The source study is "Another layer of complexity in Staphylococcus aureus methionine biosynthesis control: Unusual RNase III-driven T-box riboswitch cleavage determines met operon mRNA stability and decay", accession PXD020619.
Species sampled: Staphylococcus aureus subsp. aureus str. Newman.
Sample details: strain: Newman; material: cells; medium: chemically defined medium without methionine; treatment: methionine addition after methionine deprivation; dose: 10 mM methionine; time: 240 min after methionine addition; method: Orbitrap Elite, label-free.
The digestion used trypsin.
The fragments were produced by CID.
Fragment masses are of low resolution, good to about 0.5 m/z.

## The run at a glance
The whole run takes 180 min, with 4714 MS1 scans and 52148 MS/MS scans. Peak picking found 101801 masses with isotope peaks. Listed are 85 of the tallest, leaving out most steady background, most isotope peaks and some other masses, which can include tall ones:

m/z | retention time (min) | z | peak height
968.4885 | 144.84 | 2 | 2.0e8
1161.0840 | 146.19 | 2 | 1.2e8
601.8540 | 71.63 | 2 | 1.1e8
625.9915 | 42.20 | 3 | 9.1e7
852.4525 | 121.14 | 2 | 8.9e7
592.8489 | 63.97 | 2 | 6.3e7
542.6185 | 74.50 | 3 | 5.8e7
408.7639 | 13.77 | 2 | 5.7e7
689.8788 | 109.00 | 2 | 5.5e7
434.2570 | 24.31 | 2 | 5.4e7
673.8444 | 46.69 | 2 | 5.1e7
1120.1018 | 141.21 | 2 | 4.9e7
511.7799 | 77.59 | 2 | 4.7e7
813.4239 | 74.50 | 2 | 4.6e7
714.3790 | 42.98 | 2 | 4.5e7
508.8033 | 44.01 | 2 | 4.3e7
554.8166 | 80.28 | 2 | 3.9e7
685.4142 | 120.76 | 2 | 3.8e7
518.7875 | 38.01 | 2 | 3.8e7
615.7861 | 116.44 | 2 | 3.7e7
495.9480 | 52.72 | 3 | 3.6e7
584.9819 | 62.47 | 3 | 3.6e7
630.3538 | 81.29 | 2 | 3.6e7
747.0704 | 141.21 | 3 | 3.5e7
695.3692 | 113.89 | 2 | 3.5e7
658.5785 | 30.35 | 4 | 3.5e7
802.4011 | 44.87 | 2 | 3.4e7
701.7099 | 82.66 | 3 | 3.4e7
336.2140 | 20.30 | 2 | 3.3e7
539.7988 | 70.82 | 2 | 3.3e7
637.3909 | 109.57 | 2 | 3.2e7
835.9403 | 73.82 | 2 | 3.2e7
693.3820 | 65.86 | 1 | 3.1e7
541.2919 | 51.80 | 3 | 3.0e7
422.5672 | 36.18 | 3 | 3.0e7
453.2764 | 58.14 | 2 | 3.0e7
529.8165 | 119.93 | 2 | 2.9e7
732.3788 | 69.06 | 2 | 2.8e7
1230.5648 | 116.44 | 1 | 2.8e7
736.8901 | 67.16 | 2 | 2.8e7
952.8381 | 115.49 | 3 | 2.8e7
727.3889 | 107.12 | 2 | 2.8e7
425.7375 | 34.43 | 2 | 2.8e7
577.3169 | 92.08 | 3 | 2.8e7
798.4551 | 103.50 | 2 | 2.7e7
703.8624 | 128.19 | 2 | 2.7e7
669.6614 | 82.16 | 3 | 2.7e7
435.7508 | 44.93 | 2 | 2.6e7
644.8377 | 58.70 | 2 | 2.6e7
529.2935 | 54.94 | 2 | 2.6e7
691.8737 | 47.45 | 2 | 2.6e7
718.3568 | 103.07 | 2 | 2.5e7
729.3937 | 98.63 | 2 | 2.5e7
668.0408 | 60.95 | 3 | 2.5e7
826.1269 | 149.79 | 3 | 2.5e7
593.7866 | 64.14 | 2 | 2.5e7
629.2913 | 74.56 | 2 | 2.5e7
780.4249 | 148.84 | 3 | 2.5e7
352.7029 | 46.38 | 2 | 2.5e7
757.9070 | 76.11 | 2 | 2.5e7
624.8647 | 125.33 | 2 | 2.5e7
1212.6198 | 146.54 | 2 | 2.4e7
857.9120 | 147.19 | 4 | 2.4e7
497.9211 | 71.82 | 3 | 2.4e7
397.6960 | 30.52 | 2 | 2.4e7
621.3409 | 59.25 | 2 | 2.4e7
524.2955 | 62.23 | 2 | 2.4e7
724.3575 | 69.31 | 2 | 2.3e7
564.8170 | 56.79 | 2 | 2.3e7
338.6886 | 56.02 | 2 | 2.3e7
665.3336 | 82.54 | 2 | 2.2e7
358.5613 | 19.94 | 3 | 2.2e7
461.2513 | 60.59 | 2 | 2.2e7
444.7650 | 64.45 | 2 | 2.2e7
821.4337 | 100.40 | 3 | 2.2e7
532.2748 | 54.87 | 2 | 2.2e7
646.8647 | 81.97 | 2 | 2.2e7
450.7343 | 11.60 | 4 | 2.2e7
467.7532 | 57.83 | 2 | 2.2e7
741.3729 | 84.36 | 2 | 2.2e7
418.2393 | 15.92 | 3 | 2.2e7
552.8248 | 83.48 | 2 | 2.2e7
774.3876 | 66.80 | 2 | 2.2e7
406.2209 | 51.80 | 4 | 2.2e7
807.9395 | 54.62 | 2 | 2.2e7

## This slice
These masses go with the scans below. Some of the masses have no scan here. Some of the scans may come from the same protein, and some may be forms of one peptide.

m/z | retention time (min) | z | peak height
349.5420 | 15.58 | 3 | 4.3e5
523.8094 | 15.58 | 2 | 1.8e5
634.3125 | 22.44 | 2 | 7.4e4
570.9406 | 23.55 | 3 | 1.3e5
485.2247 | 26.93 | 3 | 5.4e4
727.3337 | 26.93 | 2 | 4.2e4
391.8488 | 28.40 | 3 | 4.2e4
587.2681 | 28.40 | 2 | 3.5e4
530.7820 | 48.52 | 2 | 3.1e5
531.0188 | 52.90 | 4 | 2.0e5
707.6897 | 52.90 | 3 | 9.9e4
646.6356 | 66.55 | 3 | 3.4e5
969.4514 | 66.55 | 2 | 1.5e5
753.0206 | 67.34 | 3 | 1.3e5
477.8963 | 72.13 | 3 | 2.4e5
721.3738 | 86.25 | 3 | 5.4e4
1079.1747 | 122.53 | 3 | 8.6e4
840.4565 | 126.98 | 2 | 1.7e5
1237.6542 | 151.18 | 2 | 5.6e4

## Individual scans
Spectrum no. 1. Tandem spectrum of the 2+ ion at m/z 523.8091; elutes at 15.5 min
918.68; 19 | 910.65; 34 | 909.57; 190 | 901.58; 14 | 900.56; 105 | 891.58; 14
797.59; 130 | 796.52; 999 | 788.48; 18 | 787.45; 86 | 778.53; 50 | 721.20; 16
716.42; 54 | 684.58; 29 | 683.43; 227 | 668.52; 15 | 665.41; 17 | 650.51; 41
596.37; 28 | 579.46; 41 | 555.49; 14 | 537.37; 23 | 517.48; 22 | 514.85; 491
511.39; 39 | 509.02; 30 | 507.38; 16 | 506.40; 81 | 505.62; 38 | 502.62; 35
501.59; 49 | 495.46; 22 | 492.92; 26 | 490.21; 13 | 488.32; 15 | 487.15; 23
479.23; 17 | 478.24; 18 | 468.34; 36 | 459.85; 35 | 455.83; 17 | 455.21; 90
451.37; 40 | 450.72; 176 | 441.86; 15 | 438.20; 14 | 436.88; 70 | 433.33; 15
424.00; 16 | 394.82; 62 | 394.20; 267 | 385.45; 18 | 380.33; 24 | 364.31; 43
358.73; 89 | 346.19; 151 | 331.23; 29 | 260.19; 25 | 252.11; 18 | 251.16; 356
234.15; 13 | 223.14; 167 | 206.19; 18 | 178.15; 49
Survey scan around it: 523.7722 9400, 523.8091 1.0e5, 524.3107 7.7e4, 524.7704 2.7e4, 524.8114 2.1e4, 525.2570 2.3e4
Leading candidate: HLLSQHALK (0.99)
Marked peaks:
  796.52 y7
  514.85 precursor-H2O++
  251.16 b2
  394.20 b7++
  683.43 y6
  909.57 y8
  450.72 b8++
  223.14 a2
  346.19 b3-H2O
  797.59 y7 M+1
  900.56 b8
  455.21 y8++
  358.73 b6++
  787.45 b7
  716.42 b6
  778.53 y7-H2O
  364.31 b3
  468.34 y4
  910.65 y8 M+1
  331.23 y3
  684.58 y6 M+1
  596.37 y5
  260.19 y2
  788.48 b7 M+1
  901.58 b8 M+1

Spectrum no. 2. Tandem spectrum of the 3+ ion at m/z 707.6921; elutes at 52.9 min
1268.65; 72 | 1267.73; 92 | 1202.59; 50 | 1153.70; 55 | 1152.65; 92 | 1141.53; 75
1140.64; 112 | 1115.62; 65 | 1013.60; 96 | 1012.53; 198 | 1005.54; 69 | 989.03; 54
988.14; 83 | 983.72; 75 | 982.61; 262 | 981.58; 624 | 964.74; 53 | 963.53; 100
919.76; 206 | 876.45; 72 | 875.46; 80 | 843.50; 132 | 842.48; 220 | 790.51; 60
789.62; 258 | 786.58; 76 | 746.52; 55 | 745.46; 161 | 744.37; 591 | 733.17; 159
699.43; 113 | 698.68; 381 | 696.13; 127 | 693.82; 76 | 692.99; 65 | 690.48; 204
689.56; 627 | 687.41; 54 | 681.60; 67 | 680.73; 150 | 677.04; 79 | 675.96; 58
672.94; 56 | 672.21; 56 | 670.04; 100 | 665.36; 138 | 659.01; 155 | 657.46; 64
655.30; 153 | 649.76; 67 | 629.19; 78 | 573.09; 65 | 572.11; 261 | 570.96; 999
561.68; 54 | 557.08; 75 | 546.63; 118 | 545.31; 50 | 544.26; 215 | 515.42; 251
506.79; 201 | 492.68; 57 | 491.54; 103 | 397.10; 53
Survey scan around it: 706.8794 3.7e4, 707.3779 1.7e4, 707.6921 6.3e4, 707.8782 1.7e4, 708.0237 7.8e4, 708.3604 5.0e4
Leading candidate: TRLEEDMHQPNIIPYHK (0.99)
Marked peaks:
  570.96 b9++
  689.56 y11++
  981.58 y8
  744.37 b6
  982.61 y8 M+1
  789.62 b13++
  544.26 y4
  919.76 b15++
  506.79 b8++
  1012.53 b8
  745.46 b6 M+1
  733.17 b12++
  1140.64 b9
  491.54 y8++
  1013.60 b8 M+1
  988.14 b16++
  875.46 b7
  629.19 b5
  1141.53 b9 M+1
  657.46 y5
  545.31 y4 M+1

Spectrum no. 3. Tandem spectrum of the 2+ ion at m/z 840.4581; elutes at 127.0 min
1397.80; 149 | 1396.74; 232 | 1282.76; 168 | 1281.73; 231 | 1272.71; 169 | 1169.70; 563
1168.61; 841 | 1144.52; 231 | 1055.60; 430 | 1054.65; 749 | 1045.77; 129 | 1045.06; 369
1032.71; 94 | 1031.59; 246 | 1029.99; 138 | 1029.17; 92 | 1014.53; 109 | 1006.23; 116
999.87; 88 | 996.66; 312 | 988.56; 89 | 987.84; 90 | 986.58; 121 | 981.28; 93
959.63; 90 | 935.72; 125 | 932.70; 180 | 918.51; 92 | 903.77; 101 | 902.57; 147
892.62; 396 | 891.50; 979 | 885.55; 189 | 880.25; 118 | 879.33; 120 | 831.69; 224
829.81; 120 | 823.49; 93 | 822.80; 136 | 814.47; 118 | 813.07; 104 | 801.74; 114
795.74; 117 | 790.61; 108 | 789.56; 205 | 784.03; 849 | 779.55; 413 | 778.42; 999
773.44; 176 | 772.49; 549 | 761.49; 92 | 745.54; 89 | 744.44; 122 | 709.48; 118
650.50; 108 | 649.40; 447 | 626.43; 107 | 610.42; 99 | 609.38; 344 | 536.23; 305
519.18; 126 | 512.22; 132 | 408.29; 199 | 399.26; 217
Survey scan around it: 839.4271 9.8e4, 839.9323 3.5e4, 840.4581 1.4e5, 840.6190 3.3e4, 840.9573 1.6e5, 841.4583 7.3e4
Leading candidate: LGIDLNYIELQNFK (0.99)
Marked peaks:
  778.42 y6
  891.50 y7
  784.03 y13++
  1168.61 y9
  1054.65 y8
  1169.70 y9 M+1
  649.40 y5
  1055.60 y8 M+1
  779.55 y6 M+1
  892.62 y7 M+1
  609.38 b6-NH3
  536.23 y4
  1031.59 b9
  1396.74 y11
  1281.73 y10
  1144.52 b10
  831.69 precursor-H2O++
  399.26 b4
  789.56 b7
  408.29 y3
  885.55 b8-NH3
  1272.71 b11
  1282.76 y10 M+1
  1397.80 y11 M+1
  902.57 b8
  512.22 b5
  1014.53 b9-NH3
  650.50 y5 M+1
  790.61 b7 M+1
  626.43 b6
  610.42 b6-NH3 M+1
  1032.71 b9 M+1
  761.49 a7 or y6-NH3

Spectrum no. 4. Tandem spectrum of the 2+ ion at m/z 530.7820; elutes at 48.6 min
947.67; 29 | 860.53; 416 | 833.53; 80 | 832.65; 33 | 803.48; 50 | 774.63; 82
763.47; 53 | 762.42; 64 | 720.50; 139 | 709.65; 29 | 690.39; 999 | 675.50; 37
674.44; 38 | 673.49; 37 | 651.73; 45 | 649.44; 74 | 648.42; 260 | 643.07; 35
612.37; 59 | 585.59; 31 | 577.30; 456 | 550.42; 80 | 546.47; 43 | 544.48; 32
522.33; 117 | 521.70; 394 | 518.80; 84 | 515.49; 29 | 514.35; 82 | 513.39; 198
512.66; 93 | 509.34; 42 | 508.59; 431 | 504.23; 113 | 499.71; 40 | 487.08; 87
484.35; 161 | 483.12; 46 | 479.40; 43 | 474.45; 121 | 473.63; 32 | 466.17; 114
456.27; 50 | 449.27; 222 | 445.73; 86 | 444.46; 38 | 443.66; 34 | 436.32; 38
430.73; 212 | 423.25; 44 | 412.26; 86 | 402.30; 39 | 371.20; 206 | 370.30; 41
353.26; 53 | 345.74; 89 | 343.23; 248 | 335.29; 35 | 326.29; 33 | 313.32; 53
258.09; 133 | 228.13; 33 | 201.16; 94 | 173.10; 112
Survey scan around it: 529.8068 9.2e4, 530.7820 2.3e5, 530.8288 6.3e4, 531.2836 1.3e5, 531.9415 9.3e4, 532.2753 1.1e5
Leading candidate: SLGILQNC(cam)R (0.99)
Marked peaks:
  690.39 y5
  577.30 y4
  860.53 y7
  521.70 precursor-H2O++
  343.23 a4
  449.27 y3
  430.73 y7++
  371.20 b4
  484.35 b5
  258.09 b3
  173.10 a2
  201.16 b2
  345.74 y5++
  612.37 b6
  353.26 b4-H2O
  803.48 y6
  402.30 y6++
  335.29 y2

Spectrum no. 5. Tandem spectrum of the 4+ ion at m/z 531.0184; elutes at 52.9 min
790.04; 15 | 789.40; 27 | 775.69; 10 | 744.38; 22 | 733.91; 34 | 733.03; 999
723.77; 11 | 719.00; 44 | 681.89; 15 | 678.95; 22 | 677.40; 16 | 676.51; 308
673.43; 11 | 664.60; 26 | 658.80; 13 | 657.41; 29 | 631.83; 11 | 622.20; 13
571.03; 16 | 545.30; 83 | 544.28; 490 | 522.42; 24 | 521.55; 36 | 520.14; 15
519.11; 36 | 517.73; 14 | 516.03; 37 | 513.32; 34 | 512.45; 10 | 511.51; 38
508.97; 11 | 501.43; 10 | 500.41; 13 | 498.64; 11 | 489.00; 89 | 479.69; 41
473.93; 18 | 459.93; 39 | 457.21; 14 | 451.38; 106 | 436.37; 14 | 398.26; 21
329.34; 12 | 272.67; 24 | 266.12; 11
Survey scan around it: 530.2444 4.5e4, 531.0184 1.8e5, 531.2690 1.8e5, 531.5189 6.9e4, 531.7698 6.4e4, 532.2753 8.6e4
Same neutral mass as scan 2, in a different charge state and at about the same time. Recurring here: scan 2's b6, b12++, b13++, y4 and y5.
Leading candidate: TRLEEDMHQPNIIPYHK (0.99)
Marked peaks:
  733.03 b12++
  544.28 y4
  676.51 b11++
  451.38 b11+++
  489.00 b12+++
  545.30 y4 M+1
  657.41 y5
  789.40 b13++
  272.67 y4++
  744.38 b6

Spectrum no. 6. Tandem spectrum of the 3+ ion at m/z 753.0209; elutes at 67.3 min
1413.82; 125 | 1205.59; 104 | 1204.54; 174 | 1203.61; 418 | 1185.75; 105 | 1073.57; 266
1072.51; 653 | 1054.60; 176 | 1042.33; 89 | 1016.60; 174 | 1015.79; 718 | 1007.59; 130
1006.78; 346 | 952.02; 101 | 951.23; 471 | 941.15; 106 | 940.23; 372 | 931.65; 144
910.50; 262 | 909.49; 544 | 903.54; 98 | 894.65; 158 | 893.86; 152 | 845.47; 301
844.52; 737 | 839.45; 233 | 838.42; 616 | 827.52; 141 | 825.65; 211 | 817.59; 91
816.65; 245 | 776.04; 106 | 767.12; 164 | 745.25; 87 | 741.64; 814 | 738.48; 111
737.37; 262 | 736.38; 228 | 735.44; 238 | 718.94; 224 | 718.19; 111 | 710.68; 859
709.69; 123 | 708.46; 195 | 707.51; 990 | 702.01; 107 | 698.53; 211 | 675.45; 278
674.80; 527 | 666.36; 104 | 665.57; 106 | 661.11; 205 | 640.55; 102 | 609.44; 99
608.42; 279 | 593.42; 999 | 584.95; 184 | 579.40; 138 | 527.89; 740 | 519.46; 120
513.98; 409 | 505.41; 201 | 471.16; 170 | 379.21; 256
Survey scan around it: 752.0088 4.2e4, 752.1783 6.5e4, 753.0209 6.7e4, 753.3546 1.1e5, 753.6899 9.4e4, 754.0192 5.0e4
Leading candidate: NLENHVHPLMYATENDGFR (0.99)
Marked peaks:
  593.42 b10++
  707.51 y12++ or b6
  710.68 b12++
  527.89 b9++
  844.52 b7
  1015.79 y17++
  1072.51 y9
  838.42 y7
  909.49 y8
  674.80 b11++
  951.23 y16++
  1203.61 y10
  940.23 b16++
  845.47 b7 M+1
  608.42 y5 or b5
  1073.57 y9 M+1
  737.37 y6
  910.50 y8 M+1
  379.21 y3
  816.65 b14-H2O++ or y14-H2O++
  839.45 y7 M+1
  825.65 y14++ or b14++
  698.53 y12-H2O++
  1054.60 b9
  1204.54 y10 M+1
  471.16 b4 or b8++
  767.12 y13-H2O++
  893.86 y15++
  1413.82 y12
  738.48 y6 M+1
  776.04 y13++
  1185.75 b10
  1042.33 b18++

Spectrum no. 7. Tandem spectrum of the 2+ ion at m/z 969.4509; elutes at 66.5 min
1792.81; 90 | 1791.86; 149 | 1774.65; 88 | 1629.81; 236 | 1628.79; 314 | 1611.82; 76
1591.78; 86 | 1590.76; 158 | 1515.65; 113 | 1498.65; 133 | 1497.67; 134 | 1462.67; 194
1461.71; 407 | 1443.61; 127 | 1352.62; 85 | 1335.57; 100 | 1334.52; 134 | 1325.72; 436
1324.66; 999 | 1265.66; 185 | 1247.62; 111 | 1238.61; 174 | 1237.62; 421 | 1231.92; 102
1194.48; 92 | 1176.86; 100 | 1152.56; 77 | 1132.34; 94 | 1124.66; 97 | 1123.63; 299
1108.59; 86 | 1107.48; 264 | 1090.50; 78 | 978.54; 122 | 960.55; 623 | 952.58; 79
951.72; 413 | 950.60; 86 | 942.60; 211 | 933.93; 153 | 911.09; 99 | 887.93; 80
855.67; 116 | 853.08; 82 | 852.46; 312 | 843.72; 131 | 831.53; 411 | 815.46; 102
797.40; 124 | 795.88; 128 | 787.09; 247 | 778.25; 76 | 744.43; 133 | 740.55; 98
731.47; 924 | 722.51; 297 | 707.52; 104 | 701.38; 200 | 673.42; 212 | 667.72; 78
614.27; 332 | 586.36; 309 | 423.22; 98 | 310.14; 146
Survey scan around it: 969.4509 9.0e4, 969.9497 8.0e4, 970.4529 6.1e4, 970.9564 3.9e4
Leading candidate: SFIEHSNYESASYLYK (0.99)
Marked peaks:
  1324.66 y11
  731.47 y12++
  1325.72 y11 M+1
  1237.62 y10
  831.53 y7
  1461.71 y12
  614.27 b5
  1628.79 b14
  852.46 y14++
  586.36 y4
  1123.63 y9
  722.51 y12-H2O++
  1107.48 b9
  787.09 y13-H2O++
  1629.81 b14 M+1
  673.42 y5
  942.60 y8-H2O
  701.38 b6
  1462.67 y12 M+1
  1265.66 b11
  1238.61 y10 M+1
  1590.76 y13
  1791.86 b15
  310.14 y2
  1497.67 b13-H2O
  1334.52 b12-H2O
  744.43 y6
  795.88 y13++
  1443.61 y12-H2O
  797.40 b7-H2O
  978.54 b8
  1515.65 b13
  1247.62 b11-H2O
  815.46 b7
  423.22 y3
  1124.66 y9 M+1
  1194.48 b10
  1792.81 b15 M+1
  1591.78 y13 M+1
  1108.59 b9 M+1
  1352.62 b12
  667.72 b12-H2O++
  1090.50 b9-NH3
  1611.82 b14-NH3

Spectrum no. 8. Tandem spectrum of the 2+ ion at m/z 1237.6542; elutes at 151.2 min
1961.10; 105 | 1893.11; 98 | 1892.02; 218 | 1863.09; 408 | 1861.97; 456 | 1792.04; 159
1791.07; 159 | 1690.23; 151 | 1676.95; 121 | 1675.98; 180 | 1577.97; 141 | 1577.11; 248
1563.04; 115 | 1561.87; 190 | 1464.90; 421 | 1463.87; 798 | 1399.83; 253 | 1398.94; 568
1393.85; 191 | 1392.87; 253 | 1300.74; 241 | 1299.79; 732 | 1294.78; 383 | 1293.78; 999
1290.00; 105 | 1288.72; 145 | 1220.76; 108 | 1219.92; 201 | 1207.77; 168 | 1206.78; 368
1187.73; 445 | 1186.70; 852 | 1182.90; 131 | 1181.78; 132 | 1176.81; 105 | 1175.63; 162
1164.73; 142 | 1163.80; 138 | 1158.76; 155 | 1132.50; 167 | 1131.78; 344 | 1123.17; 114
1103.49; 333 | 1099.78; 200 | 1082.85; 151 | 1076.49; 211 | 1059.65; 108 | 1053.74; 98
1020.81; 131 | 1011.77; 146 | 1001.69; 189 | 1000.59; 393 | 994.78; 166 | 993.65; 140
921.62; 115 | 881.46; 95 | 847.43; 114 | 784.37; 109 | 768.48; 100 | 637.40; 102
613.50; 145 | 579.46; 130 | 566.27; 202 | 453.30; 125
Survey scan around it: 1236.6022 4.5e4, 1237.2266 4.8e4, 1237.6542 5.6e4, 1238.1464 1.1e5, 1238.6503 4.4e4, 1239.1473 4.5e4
Leading candidate: VIGPFVADNYVLSVDTFETLFK (0.90)
Marked peaks:
  1186.70 y10
  1299.79 y11
  1398.94 y12
  1861.97 y16
  1187.73 y10 M+1
  1863.09 y16 M+1
  1000.59 y8
  1131.78 y20++
  1103.49 y19++
  1399.83 y12 M+1
  1300.74 y11 M+1
  1076.49 b10
  1099.78 y9
  1561.87 y13
  1001.69 y8 M+1
  1675.98 y14
  1175.63 b11
  1791.07 y15
  1792.04 y15 M+1
  1158.76 b11-NH3
  1288.72 b12
  613.50 b6
  1676.95 y14 M+1
  1563.04 y13 M+1
  784.37 y6
  1059.65 b10-NH3
  1176.81 b11 M+1
  1961.10 y17
  637.40 y5

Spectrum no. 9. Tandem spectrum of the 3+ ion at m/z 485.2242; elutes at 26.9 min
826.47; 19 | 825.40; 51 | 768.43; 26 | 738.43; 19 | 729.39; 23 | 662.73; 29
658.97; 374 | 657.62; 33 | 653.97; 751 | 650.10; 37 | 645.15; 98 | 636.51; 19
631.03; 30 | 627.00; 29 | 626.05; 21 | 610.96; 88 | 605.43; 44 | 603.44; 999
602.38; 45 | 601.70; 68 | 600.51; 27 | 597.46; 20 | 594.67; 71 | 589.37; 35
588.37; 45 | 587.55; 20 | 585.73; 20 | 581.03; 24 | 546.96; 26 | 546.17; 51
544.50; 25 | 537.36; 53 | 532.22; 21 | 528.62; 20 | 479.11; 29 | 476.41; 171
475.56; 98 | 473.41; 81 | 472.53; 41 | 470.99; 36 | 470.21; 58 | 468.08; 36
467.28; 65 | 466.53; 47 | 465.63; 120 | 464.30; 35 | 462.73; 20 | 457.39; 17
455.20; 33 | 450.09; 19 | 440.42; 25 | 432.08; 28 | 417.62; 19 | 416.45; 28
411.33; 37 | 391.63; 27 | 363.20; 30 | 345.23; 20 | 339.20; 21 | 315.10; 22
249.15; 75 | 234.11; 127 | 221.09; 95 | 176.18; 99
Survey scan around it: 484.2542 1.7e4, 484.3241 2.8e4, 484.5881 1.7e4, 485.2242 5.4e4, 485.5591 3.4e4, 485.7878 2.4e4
Leading candidate: FTNEHGYEIESK (0.99)
Marked peaks:
  603.44 y10++
  653.97 y11++
  476.41 y4
  234.11 y2
  221.09 a2
  610.96 b10++
  249.15 b2
  825.40 y7
  605.43 y5
  768.43 y6
  826.47 y7 M+1

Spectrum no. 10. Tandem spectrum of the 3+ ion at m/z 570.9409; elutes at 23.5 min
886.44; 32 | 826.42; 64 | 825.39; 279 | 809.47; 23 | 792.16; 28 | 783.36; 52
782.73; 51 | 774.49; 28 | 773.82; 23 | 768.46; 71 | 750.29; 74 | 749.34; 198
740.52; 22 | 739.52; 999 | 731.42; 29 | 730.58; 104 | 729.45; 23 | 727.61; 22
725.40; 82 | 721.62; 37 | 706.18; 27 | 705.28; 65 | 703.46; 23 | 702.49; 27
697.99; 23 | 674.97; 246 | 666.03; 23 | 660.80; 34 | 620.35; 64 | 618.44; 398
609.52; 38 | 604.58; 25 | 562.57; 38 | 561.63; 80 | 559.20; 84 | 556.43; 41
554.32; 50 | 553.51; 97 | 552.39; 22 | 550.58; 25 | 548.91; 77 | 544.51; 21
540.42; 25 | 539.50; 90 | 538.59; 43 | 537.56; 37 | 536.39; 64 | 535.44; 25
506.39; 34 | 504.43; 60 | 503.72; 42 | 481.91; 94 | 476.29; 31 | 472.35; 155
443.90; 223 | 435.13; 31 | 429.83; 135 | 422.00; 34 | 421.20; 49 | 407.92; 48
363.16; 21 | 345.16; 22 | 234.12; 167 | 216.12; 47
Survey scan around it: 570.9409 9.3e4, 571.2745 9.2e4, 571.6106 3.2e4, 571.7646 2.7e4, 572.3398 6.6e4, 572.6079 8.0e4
Against scan 9, the neutral mass is about 257.15 Da heavier. Recurring here: that scan's y2, y4, y6 and y7. Shifted by that mass, divided by the ion's charge: that scan's b2 to 506.39 (b4 here), b10++ to 739.52 (b12++ here).
Leading candidate: TRFTNEHGYEIESK (0.99)
Marked peaks:
  739.52 b12++
  618.44 b10++
  825.39 y7
  674.97 b11++
  443.90 b7++
  749.34 b6
  234.12 y2
  472.35 b8++
  730.58 b12-H2O++
  553.51 b9++
  481.91 y8++
  768.46 y6
  826.42 y7 M+1
  620.35 b5
  216.12 y2-H2O
  506.39 b4
  886.44 b7
  476.29 y4
  345.16 y3-H2O
  363.16 y3

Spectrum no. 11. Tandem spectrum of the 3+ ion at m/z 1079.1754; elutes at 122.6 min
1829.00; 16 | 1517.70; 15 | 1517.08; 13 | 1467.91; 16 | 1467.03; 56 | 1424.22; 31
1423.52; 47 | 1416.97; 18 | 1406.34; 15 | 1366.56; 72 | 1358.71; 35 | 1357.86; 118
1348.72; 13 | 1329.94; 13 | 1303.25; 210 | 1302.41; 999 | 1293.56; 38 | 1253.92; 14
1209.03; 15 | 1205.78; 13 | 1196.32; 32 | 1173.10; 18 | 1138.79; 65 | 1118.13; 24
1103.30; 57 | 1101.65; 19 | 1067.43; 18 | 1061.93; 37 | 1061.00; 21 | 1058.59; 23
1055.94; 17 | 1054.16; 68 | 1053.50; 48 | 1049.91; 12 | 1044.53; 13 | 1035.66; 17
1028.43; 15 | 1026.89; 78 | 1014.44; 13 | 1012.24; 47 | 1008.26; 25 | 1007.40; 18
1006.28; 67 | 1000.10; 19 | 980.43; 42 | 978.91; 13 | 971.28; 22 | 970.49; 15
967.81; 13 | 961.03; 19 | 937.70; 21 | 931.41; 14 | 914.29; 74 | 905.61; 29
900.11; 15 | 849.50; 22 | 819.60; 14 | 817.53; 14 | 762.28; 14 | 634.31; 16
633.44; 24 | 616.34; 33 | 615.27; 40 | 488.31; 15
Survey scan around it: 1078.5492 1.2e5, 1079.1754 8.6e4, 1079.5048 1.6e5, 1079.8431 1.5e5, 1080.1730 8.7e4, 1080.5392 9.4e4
Leading candidate: AMTSNQPDDAVFNFSFEEGIQQYKPLMK (0.99)
Marked peaks:
  1302.41 y22++
  1357.86 y23-NH3++
  1138.79 y19++
  1103.30 y18++
  1467.03 y25++
  1053.50 y17++
  615.27 b6-H2O
  1196.32 y20++
  633.44 b6
  849.50 y14++

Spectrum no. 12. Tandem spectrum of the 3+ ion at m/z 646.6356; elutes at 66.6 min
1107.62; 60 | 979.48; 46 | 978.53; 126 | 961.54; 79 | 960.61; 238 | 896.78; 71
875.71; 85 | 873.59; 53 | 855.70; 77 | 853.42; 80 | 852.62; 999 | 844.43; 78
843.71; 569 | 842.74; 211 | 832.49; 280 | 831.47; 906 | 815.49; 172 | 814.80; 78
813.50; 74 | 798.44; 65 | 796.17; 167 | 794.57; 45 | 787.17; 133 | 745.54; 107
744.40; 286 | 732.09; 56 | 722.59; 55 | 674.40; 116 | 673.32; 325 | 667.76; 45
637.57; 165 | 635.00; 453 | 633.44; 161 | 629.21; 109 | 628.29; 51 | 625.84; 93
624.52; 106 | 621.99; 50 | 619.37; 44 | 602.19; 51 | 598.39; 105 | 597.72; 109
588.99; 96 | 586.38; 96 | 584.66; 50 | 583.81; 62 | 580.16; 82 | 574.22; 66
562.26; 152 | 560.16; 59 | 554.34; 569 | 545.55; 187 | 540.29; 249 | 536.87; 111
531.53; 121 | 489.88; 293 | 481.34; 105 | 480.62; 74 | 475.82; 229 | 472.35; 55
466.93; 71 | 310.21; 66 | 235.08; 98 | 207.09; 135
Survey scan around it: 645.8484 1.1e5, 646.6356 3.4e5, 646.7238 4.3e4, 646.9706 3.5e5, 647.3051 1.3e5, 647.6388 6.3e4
The same neutral mass as scan 7, in a different charge state and at about the same time. Recurring here: that scan's b9, y2, y4, y5, y6, y7, y13++ and y14++.
Leading candidate: SFIEHSNYESASYLYK (0.99)
Marked peaks:
  852.62 y14++
  831.47 y7
  843.71 y14-H2O++
  554.34 b9++
  673.32 y5
  489.88 b8++
  744.40 y6
  832.49 y7 M+1
  960.61 y8
  545.55 b9-H2O++
  815.49 b7
  796.17 y13++
  633.44 b11++
  562.26 y9++
  207.09 a2
  978.53 b8
  674.40 y5 M+1
  597.72 b10++
  745.54 y6 M+1
  624.52 b11-H2O++
  235.08 b2
  586.38 y4
  588.99 b10-H2O++
  961.54 y8 M+1
  813.50 y7-H2O
  896.78 b15++
  310.21 y2
  798.44 b7-NH3
  1107.62 b9
  979.48 b8 M+1
  619.37 y10++

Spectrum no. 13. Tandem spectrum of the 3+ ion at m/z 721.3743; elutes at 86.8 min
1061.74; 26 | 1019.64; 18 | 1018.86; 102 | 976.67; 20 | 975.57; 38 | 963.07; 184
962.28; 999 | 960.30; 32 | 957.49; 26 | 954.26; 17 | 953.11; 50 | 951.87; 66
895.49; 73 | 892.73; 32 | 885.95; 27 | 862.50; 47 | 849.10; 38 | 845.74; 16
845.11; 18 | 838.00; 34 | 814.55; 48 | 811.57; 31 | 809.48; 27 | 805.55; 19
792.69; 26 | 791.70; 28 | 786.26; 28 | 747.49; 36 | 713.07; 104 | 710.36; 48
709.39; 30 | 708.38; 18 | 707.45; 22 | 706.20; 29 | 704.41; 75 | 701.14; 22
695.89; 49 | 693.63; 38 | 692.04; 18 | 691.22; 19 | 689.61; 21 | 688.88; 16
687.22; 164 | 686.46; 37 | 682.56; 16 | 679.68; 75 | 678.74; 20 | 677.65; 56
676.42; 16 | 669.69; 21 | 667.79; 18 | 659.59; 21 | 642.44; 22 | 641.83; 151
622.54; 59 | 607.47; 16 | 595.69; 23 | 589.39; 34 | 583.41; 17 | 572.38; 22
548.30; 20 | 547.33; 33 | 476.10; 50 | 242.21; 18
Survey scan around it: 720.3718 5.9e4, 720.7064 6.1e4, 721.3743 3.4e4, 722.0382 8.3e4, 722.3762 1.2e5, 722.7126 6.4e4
Leading candidate: unknown

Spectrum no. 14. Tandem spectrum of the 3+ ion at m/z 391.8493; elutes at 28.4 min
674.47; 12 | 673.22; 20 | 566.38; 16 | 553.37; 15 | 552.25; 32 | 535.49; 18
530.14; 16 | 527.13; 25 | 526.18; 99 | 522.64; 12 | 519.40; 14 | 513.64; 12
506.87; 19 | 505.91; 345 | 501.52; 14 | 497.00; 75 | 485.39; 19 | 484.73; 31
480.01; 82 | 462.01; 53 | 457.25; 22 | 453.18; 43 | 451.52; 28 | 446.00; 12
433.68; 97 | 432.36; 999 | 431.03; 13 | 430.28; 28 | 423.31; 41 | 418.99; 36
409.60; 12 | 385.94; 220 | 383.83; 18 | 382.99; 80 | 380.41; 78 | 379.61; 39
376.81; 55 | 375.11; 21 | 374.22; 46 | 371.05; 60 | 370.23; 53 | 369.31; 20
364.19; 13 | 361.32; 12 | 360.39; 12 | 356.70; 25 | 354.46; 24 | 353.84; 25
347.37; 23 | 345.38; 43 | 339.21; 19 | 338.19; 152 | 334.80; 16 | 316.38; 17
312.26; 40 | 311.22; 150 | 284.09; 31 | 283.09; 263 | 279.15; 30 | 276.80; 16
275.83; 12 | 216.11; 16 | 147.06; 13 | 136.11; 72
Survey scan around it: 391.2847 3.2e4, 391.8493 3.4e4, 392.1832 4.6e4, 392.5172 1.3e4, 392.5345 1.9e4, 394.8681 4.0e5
Leading candidate: YFSSHVDYR (0.99)
Marked peaks:
  432.36 y7++
  505.91 y8++
  283.09 a2
  385.94 precursor-H2O+++
  338.19 y2
  311.22 b2
  370.23 a3
  345.38 y5++
  453.18 y3
  552.25 y4
  553.37 y4 M+1

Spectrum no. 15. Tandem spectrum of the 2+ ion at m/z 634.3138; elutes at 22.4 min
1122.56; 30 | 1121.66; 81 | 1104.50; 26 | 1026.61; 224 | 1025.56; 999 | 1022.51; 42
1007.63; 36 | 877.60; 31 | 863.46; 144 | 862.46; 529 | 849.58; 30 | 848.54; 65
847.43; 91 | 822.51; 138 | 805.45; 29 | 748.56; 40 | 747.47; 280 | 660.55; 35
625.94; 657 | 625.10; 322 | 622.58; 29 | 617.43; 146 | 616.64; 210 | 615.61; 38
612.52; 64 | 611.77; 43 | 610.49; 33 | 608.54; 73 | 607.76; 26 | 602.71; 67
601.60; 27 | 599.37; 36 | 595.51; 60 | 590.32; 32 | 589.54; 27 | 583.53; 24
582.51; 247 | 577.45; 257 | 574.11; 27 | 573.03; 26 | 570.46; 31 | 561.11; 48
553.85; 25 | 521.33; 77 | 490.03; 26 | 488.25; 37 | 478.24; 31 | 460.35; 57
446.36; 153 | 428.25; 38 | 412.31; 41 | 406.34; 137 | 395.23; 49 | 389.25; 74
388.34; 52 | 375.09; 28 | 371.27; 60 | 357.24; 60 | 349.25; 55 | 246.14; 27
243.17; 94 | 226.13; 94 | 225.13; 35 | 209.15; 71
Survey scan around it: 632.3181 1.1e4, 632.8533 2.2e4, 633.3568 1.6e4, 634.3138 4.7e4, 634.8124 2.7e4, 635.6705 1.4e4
Leading candidate: NKYDSVDEAVK (0.99)
Marked peaks:
  1025.56 y9
  862.46 y8
  625.10 precursor-H2O++
  747.47 y7
  577.45 y10++
  1026.61 y9 M+1
  446.36 y4
  863.46 y8 M+1
  822.51 b7
  406.34 b3
  243.17 b2
  226.13 b2-NH3
  1121.66 b10
  521.33 b4
  389.25 b3-NH3
  388.34 b3-H2O
  1022.51 b9
  748.56 y7 M+1
  428.25 y4-H2O
  1007.63 y9-H2O
  660.55 y6
  225.13 b2-H2O
  590.32 b5-H2O
  1122.56 b10 M+1
  805.45 b7-NH3
  246.14 y2
  1104.50 b10-NH3

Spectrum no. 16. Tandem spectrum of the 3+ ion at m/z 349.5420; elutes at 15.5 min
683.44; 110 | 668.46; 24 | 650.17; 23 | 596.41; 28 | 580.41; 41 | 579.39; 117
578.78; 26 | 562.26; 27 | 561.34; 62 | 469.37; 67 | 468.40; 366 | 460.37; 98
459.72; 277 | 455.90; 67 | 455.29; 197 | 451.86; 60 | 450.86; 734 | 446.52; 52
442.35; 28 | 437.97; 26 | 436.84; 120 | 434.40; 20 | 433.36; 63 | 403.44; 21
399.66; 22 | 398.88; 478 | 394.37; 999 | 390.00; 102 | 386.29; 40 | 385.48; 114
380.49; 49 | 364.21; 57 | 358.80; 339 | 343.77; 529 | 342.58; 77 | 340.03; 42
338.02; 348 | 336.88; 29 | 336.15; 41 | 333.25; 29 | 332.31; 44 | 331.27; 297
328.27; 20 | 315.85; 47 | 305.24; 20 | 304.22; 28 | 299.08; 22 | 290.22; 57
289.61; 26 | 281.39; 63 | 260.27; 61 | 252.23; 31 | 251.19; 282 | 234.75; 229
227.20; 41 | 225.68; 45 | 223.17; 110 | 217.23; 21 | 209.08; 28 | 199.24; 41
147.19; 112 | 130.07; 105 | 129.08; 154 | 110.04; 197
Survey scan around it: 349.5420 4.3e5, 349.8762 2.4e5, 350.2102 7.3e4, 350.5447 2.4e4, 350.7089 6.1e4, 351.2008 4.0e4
The same neutral mass as scan 1, in a different charge state and at about the same time. The peaks in common include that scan's b7++, b8++, y2, y3, y4, y5, y6 and y8++.
Leading candidate: HLLSQHALK (0.99)
Marked peaks:
  394.37 b7++
  450.86 b8++
  343.77 precursor-H2O+++
  398.88 y7++
  468.40 y4
  358.80 b6++
  331.27 y3
  251.19 b2
  234.75 y4++
  110.04 immonium H
  455.29 y8++
  129.08 y1-H2O
  579.39 b5
  385.48 b7-H2O++
  147.19 y1
  223.17 a2
  683.44 y6
  390.00 y7-H2O++
  469.37 y4 M+1
  561.34 b5-H2O
  260.27 y2
  364.21 b3
  580.41 b5 M+1
  596.41 y5
  562.26 b5-H2O M+1

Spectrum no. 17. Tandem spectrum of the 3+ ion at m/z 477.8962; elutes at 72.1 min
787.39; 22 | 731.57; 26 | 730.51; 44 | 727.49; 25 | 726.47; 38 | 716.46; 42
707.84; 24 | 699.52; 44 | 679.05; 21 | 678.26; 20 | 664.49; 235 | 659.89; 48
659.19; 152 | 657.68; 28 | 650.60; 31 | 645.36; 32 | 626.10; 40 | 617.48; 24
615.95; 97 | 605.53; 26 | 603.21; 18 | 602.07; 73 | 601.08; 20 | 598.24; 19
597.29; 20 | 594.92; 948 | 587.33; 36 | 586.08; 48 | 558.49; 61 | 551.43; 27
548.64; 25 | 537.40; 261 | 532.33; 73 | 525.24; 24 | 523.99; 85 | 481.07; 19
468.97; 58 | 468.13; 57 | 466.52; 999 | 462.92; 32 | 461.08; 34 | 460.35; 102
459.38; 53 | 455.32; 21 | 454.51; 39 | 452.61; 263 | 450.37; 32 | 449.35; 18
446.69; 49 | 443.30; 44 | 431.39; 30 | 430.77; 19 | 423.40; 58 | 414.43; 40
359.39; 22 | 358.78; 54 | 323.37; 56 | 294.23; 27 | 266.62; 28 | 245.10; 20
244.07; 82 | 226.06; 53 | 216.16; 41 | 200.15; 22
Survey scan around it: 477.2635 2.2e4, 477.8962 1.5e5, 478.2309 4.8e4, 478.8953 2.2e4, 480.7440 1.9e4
Leading candidate: NEDIDEAITHFK (0.99)
Marked peaks:
  594.92 y10++
  537.40 y9++
  659.19 y11++
  244.07 b2
  532.33 y4
  587.33 b5
  645.36 y5
  294.23 y2
  787.39 b7

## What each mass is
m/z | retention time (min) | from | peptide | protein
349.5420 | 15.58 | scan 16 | HLLSQHALK | Uncharacterized protein (A0A0H3K8H8)
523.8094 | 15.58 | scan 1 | HLLSQHALK | Uncharacterized protein (A0A0H3K8H8)
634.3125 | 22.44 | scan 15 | NKYDSVDEAVK | ruvA
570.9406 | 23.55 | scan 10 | TRFTNEHGYEIESK | ctsR
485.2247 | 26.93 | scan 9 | FTNEHGYEIESK | ctsR
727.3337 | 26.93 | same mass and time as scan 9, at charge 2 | FTNEHGYEIESK | ctsR
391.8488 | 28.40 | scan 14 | YFSSHVDYR | GCN5-related N-acetyltransferase (A0A0H3K9Y0)
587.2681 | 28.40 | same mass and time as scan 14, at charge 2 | YFSSHVDYR | GCN5-related N-acetyltransferase (A0A0H3K9Y0)
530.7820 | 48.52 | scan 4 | SLGILQNC(cam)R | mcsB
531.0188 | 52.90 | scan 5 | TRLEEDMHQPNIIPYHK | GCN5-related N-acetyltransferase (A0A0H3K9Y0)
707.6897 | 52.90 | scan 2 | TRLEEDMHQPNIIPYHK | GCN5-related N-acetyltransferase (A0A0H3K9Y0)
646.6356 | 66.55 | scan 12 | SFIEHSNYESASYLYK | GCN5-related N-acetyltransferase (A0A0H3K9Y0)
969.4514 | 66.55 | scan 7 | SFIEHSNYESASYLYK | GCN5-related N-acetyltransferase (A0A0H3K9Y0)
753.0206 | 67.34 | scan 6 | NLENHVHPLMYATENDGFR | mcsB
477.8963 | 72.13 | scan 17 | NEDIDEAITHFK | Uncharacterized protein (A0A0H3K8H8)
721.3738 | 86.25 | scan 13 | unassigned | -
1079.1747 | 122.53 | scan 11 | AMTSNQPDDAVFNFSFEEGIQQYKPLMK | GCN5-related N-acetyltransferase (A0A0H3K9Y0)
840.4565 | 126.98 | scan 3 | LGIDLNYIELQNFK | mcsB
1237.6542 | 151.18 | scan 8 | VIGPFVADNYVLSVDTFETLFK | GCN5-related N-acetyltransferase (A0A0H3K9Y0)

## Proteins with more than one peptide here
- Scans 1, 16 and 17: 2 peptides of Uncharacterized protein (NWMN_1521, A0A0H3K8H8). These scans cover residues 185-196 and 205-213 of its 222 residues.
- Scans 2, 5, 7, 8, 11, 12 and 14: 5 peptides of GCN5-related N-acetyltransferase (NWMN_2157, A0A0H3K9Y0). These scans cover residues 14-29, 75-124, 141-157 and 219-227 of its 295 residues.
- Scans 3, 4 and 6: 3 peptides of Protein-arginine kinase (mcsB, P65205). These scans cover residues 32-50, 263-271 and 287-300 of its 335 residues.
- Scans 9 and 10: 2 peptides of Transcriptional regulator CtsR (ctsR, Q99W81). These scans cover residues 48-61 of its 153 residues.